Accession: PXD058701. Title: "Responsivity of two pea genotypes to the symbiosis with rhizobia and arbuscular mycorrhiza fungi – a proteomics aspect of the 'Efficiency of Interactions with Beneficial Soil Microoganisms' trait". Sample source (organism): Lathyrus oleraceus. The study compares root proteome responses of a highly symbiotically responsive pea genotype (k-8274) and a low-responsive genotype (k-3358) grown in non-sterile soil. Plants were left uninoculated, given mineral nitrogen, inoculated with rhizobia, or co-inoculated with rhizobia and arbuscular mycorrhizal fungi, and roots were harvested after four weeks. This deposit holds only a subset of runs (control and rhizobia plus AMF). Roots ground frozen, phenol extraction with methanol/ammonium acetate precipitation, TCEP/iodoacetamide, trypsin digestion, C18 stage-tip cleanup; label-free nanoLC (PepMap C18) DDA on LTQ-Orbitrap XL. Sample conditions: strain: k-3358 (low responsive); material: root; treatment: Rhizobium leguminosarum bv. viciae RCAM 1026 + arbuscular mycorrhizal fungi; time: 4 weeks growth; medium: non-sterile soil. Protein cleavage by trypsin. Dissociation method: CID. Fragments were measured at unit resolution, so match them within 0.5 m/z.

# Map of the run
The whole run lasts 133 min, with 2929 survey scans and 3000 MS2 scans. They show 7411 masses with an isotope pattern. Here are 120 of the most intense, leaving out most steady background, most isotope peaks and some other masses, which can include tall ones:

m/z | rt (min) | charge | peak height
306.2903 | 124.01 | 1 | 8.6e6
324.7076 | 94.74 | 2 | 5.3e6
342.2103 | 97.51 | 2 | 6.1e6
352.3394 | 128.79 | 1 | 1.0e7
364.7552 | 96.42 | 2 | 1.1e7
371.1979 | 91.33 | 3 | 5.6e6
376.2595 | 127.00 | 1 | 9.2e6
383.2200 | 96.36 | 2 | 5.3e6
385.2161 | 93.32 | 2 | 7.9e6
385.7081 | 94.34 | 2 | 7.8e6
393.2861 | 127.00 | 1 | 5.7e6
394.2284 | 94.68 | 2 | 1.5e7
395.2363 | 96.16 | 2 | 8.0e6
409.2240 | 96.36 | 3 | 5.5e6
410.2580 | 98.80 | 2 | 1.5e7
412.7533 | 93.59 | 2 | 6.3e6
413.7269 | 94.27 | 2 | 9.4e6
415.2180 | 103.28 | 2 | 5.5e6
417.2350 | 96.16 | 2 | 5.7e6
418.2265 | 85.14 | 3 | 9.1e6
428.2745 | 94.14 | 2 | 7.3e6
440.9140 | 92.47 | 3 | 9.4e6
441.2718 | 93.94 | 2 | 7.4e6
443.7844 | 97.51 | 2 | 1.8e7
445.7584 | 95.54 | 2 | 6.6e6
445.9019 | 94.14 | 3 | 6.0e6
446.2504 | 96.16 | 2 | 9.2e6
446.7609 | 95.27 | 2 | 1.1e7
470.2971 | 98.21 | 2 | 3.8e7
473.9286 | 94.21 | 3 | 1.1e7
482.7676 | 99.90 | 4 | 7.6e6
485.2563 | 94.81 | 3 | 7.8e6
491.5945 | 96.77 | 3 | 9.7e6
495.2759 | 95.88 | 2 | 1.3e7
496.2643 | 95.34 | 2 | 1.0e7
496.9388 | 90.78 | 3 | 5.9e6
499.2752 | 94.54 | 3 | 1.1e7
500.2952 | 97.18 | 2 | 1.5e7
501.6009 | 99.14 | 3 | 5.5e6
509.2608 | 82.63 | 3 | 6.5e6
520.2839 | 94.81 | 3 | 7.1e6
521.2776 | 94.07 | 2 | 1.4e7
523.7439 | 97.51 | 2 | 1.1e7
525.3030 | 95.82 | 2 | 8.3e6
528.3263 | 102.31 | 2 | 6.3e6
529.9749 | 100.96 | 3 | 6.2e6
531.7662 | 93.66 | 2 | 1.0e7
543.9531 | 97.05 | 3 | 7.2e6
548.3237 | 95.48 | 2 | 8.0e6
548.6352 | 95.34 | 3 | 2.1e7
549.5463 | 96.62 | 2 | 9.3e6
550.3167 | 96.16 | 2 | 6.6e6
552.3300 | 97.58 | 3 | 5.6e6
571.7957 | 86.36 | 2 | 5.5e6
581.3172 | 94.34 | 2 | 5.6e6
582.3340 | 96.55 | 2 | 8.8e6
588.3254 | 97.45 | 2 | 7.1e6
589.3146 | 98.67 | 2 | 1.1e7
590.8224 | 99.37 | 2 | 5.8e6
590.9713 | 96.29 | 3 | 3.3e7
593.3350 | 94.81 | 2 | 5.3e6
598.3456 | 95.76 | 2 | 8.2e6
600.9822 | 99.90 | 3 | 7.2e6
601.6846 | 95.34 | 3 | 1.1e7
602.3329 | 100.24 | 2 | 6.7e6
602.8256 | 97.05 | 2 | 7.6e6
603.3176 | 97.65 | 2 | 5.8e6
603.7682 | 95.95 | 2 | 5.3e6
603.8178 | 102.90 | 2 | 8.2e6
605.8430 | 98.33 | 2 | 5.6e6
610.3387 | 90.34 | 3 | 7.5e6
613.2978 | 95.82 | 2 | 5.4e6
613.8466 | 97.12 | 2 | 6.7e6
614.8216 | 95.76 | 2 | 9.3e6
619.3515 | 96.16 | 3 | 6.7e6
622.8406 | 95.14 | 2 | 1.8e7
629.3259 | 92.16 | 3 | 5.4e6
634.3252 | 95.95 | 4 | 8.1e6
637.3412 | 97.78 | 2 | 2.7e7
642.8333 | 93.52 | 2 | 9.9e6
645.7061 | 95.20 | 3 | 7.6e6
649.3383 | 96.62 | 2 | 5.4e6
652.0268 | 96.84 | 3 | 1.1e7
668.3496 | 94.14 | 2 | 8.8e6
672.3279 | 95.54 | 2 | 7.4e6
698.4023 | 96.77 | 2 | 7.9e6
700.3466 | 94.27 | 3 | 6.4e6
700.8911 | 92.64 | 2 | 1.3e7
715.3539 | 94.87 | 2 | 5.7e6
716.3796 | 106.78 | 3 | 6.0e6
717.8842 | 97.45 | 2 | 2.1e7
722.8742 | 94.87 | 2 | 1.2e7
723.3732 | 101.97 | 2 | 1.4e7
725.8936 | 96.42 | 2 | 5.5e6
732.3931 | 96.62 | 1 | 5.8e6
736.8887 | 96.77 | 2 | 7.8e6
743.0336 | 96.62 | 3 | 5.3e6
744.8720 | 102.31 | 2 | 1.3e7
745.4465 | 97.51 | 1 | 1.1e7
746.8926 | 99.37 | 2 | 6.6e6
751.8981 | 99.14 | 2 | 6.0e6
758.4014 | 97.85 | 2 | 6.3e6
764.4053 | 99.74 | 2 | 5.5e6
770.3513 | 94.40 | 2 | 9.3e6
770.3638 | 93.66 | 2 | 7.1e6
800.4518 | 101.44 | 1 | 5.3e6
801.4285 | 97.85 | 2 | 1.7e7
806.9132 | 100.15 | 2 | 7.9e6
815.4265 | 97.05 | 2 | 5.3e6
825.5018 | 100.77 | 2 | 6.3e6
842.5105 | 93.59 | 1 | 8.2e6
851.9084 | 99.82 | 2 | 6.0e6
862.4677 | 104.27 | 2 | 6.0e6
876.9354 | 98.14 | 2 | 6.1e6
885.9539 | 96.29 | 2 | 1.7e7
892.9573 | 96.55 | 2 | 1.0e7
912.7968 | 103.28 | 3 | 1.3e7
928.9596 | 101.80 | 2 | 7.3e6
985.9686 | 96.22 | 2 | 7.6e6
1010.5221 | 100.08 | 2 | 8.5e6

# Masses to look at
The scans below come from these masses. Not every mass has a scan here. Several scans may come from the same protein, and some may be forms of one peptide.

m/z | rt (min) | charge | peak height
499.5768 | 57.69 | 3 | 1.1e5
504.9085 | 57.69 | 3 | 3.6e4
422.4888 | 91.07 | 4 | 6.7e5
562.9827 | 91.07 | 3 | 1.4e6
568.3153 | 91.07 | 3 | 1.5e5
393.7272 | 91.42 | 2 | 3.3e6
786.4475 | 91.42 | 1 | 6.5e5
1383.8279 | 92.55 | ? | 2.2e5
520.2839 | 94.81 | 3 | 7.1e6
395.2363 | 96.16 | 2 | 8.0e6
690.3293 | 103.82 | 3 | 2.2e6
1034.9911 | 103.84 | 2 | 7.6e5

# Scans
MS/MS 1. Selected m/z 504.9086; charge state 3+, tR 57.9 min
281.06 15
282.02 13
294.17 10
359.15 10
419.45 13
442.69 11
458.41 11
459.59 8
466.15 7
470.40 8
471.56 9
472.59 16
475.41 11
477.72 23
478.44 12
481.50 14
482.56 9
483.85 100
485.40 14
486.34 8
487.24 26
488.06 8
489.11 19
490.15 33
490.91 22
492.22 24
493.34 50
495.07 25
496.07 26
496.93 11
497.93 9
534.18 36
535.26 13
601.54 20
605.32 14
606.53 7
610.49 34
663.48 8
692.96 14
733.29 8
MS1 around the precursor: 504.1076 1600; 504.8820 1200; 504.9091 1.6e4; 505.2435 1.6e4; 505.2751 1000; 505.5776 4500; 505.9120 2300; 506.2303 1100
Call: RFDDAQTQKEM[Oxidation]K (confidence 0.95)
Annotation: y2 +M[Oxidation]K = 294.17 | y8 2+ = 490.15 | b4 = 534.18 | b6 +AQ = 733.29 | b10 2+ = 610.49 | b5 or y10 2+ = 605.32 | b4 isotope = 535.26

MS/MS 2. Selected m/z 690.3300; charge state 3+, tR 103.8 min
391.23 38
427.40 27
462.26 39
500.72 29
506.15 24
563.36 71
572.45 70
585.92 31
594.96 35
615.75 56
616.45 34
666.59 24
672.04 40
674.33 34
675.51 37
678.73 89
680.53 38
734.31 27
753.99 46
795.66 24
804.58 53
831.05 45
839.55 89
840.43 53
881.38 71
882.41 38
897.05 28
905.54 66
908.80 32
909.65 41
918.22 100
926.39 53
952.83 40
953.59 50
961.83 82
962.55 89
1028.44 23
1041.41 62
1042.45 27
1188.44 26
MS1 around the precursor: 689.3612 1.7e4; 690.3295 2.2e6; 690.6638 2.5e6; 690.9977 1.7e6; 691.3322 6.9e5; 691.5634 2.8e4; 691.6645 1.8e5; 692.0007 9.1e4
Call: FSADKNAFFDSFETAMIK (confidence 0.99)
Annotation: y3 +MIK = 391.23 | y4 +A = 462.26 | y5 +T = 563.36 | y7 +FE = 839.55 | y8 +S = 926.39 | y9 +D = 1041.41 | y10 +F = 1188.44 | y10 2+ = 594.96 | y16 2+ = 918.22 | b7 = 734.31 | b8 +F = 881.38 | b9 +F = 1028.44 | b10 2+ +D = 572.45 | b11 2+ +S = 615.75 | b13 2+ +FE = 753.99 | b14 2+ +T = 804.58 | b16 2+ +AM = 905.54 | b9-H2O 2+ or b9-NH3 2+ = 506.15 | b17 2+ or y17 2+ = 961.83 | y7 isotope = 840.43 | y9 isotope = 1042.45

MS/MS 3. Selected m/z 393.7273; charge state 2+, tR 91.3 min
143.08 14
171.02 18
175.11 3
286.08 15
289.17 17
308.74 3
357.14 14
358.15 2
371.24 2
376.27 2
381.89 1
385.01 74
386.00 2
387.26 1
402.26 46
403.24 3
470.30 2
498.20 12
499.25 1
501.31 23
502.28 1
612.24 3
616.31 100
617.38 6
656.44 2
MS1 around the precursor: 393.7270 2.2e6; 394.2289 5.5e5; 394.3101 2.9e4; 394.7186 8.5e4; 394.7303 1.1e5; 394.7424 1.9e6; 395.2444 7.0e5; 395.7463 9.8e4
Call: GLDVINR (confidence 0.99)
Annotation: y1 +R = 175.11 | y2 +N = 289.17 | y3 +I = 402.26 | y4 +V = 501.31 | y5 +D = 616.31 | y5 2+ = 308.74 | b2 +GL = 171.02 | b3 +D = 286.08 | b5 +VI = 498.20 | b6 +N = 612.24 | a2 = 143.08 | a4 = 357.14 | prec-H2O 2+ = 385.01 | y3 isotope = 403.24 | b5 isotope = 499.25 | y4 isotope = 502.28 | y5 isotope = 617.38

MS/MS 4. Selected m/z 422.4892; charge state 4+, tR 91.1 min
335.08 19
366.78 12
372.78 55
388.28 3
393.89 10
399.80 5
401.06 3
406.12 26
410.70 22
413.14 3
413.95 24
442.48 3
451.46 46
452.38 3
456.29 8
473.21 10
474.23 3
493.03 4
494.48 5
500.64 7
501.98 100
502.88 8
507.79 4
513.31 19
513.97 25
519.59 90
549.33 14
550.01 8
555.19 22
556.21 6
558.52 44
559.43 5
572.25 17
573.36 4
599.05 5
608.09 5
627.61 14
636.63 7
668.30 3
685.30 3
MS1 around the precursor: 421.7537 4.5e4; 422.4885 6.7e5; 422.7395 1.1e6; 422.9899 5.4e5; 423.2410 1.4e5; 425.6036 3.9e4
Call: MGNIGVLTGNKGEIRK (confidence 0.99)
Annotation: y8 2+ = 451.46 | y9 2+ +T = 501.98 | y9 3+ = 335.08 | y10 2+ +L = 558.52 | y10 3+ = 372.78 | y11 2+ +V = 608.09 | y15 3+ = 519.59 | b5 = 473.21 | b6 +V = 572.25 | b7 +L = 685.30 | b8 2+ +T = 393.89 | b6-NH3 = 555.19 | b7-NH3 = 668.30 | b13-H2O 2+ or y12-H2O 2+ = 627.61 | b5 isotope = 474.23 | b6-NH3 isotope = 556.21 | b6 isotope = 573.36

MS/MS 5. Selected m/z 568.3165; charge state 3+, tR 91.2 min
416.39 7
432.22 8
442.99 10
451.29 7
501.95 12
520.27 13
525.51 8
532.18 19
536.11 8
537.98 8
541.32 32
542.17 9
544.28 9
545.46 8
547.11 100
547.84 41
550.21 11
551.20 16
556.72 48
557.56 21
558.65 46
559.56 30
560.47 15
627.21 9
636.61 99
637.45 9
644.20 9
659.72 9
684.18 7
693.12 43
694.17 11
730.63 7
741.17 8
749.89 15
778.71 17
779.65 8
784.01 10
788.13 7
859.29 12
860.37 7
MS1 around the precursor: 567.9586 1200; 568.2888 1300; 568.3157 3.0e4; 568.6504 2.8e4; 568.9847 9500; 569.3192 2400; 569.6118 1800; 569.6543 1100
Against scan 4, this peptide measures about 16.00 Da heavier. Shared peaks include that scan's y8 2+, y9 2+ and y10 2+.
Call: M[Oxidation]GNIGVLTGNKGEIRK (confidence 0.99)
Annotation: y3 +IRK = 416.39 | y6 +KGE = 730.63 | y8 2+ +GN = 451.29 | y9 2+ +T = 501.95 | y10 2+ +L = 558.65 | y12 2+ +GV = 636.61 | y13 2+ +I = 693.12 | y14 2+ +N = 749.89 | b4 = 432.22 | b9 = 859.29 | b11 2+ +NK = 551.20 | b13 2+ +GE = 644.20 | y14-H2O 2+ = 741.17 | b9 isotope = 860.37

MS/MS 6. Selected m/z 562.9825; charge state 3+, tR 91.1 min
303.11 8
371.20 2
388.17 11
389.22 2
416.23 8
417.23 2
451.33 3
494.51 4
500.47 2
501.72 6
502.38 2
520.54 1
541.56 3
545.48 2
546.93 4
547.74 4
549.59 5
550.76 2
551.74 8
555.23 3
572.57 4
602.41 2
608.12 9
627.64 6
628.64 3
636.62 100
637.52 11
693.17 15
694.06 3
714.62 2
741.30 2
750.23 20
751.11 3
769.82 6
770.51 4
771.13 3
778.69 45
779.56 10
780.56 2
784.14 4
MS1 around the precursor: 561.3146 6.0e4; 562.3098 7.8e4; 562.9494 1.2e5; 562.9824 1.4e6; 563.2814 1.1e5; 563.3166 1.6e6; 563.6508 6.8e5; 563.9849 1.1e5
The same neutral mass as scan 4, at another charge and at about the same time. The peaks in common include that scan's y8 2+, y9 2+ and y11 2+.
Call: MGNIGVLTGNKGEIRK (confidence 0.99)
Annotation: y5 = 602.41 | y8 2+ +GNK = 451.33 | y9 2+ +T = 501.72 | y11 2+ +VL = 608.12 | y14 2+ +NIG = 750.23 | y15 2+ +G = 778.69 | b15 2+ = 771.13 | b6-NH3 = 555.23 | a4 = 388.17 | b3 or y2 = 303.11 | y3 or b4 = 416.23 | y12 2+ or b13 2+ = 636.62 | y13 2+ or b14 2+ = 693.17

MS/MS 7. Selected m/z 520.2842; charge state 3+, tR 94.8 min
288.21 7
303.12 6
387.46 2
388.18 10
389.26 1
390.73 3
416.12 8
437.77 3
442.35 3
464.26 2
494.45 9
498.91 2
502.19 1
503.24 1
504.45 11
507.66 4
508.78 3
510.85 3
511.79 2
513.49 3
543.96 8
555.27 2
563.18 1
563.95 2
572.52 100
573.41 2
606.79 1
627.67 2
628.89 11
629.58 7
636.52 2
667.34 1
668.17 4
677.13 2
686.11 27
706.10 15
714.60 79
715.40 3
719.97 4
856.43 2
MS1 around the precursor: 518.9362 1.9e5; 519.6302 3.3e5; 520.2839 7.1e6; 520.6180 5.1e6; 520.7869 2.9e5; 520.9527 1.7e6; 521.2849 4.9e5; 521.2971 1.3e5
Relative to scan 6, this peptide measures about 128.09 Da lighter. Moved by the same mass, divided by the ion's charge: that scan's y9 2+ to 437.77 (y8 2+ here), y14 2+ to 686.11 (y13 2+ here), y15 2+ to 714.60 (y14 2+ here).
Call: MGNIGVLTGNKGEIR (confidence 0.99)
Annotation: y2 +IR = 288.21 | y8 2+ = 437.77 | y9 2+ +L = 494.45 | y11 2+ +GV = 572.52 | y12 2+ +I = 628.89 | y13 2+ +N = 686.11 | y14 2+ +G = 714.60 | b3 +MGN = 303.12 | b4 +I = 416.12 | b13 2+ = 636.52 | y8-H2O = 856.43 | a4 = 388.18

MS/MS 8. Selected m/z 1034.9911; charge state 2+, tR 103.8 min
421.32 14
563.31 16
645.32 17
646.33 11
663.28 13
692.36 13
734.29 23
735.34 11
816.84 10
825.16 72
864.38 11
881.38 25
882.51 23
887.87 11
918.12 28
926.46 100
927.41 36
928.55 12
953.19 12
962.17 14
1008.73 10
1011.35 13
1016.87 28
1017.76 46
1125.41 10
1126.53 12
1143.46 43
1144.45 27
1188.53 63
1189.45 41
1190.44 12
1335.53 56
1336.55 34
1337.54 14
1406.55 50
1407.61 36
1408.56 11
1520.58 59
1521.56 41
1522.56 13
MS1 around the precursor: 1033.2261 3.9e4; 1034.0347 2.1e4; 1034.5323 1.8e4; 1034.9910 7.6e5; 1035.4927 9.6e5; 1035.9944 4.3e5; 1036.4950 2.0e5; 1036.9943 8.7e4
The same neutral mass as scan 2, at another charge and at about the same time. Recurring here: scan 2's b7, b8, y5, y8, y10 and y16 2+.
Call: FSADKNAFFDSFETAMIK (confidence 0.99)
Annotation: y5 = 563.31 | y6 +E = 692.36 | y8 +SF = 926.46 | y10 +FD = 1188.53 | y11 +F = 1335.53 | y12 +A = 1406.55 | y13 +N = 1520.58 | y14 2+ +K = 825.16 | y16 2+ +AD = 918.12 | b4 = 421.32 | b6 +KN = 663.28 | b7 +A = 734.29 | b8 +F = 881.38 | b10 +FD = 1143.46 | b6-H2O = 645.32 | b8-NH3 = 864.38 | b9-NH3 = 1011.35 | b10-H2O = 1125.41 | b10-NH3 = 1126.53 | b7 isotope = 735.34 | y8 isotope = 927.41 | b10 isotope = 1144.45 | y10 isotope = 1189.45 | y11 isotope = 1336.55 | y12 isotope = 1407.61 | y13 isotope = 1521.56

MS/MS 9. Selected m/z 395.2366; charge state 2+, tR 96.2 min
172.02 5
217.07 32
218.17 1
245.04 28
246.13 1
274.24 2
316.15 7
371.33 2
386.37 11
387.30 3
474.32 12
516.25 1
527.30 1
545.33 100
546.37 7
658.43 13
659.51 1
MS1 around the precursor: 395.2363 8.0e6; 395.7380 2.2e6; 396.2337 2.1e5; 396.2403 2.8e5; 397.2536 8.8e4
Call: MLASLVR (confidence 0.99)
Annotation: y2 +VR = 274.24 | y3 +L = 387.30 | y4 +S = 474.32 | y5 +A = 545.33 | y6 +L = 658.43 | b2 +ML = 245.04 | b3 +A = 316.15 | b5 +SL = 516.25 | y5-H2O = 527.30 | a2 = 217.07 | prec-H2O 2+ = 386.37 | y5 isotope = 546.37 | y6 isotope = 659.51

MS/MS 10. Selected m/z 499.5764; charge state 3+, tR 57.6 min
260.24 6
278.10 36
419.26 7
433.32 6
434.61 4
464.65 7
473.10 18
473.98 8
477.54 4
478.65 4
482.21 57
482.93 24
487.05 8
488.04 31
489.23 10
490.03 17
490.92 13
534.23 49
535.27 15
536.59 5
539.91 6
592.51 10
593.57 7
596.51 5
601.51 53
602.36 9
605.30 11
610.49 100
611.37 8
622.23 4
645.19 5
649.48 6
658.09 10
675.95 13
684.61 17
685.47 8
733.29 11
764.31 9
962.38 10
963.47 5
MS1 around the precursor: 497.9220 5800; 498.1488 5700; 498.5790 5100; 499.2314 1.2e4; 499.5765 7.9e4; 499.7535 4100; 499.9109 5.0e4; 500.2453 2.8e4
Against scan 1, the neutral mass is about 16.00 Da lighter. Recurring here: scan 1's b4, b6 and b10 2+. Moved by the same mass: scan 1's y2 to 278.10.
Call: RFDDAQTQKEMK (confidence 0.99)
Annotation: y2 +MK = 278.10 | y4 +KE = 535.27 | y6 +TQ = 764.31 | y9 2+ +DAQ = 539.91 | b3 +RFD = 419.26 | b4 +D = 534.23 | b5 +A = 605.30 | b6 +Q = 733.29 | b8 +TQ = 962.38 | b10 2+ +KE = 610.49 | b11 2+ +M = 675.95 | b10-H2O 2+ = 601.51 | y8 2+ or b8 2+ = 482.21

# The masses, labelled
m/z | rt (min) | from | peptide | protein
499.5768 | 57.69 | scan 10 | RFDDAQTQKEMK | HSP1
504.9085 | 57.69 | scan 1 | RFDDAQTQKEM[Oxidation]K | HSP1
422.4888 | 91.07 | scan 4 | MGNIGVLTGNKGEIRK | Peroxidase (A0A9D5BNX6)
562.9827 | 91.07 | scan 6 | MGNIGVLTGNKGEIRK | Peroxidase (A0A9D5BNX6)
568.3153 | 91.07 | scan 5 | M[Oxidation]GNIGVLTGNKGEIRK | Peroxidase (A0A9D5BNX6)
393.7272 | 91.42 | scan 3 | GLDVINR | Peroxidase (A0A9D5BNX6)
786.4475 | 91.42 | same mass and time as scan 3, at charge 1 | GLDVINR | Peroxidase (A0A9D5BNX6)
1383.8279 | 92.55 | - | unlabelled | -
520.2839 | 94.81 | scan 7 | MGNIGVLTGNKGEIR | Peroxidase (A0A9D5BNX6)
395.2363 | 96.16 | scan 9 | MLASLVR | Peroxidase (A0A9D5BNX6)
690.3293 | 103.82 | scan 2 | FSADKNAFFDSFETAMIK | Peroxidase (A0A9D5BNX6)
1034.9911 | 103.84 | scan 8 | FSADKNAFFDSFETAMIK | Peroxidase (A0A9D5BNX6)

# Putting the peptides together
- Scans 2, 3, 4, 5, 6, 7, 8 and 9: 5 peptides of Peroxidase (KIW84_014619, A0A9D5BNX6). These scans cover residues 68-74, 112-118 and 300-333 of its 359 residues.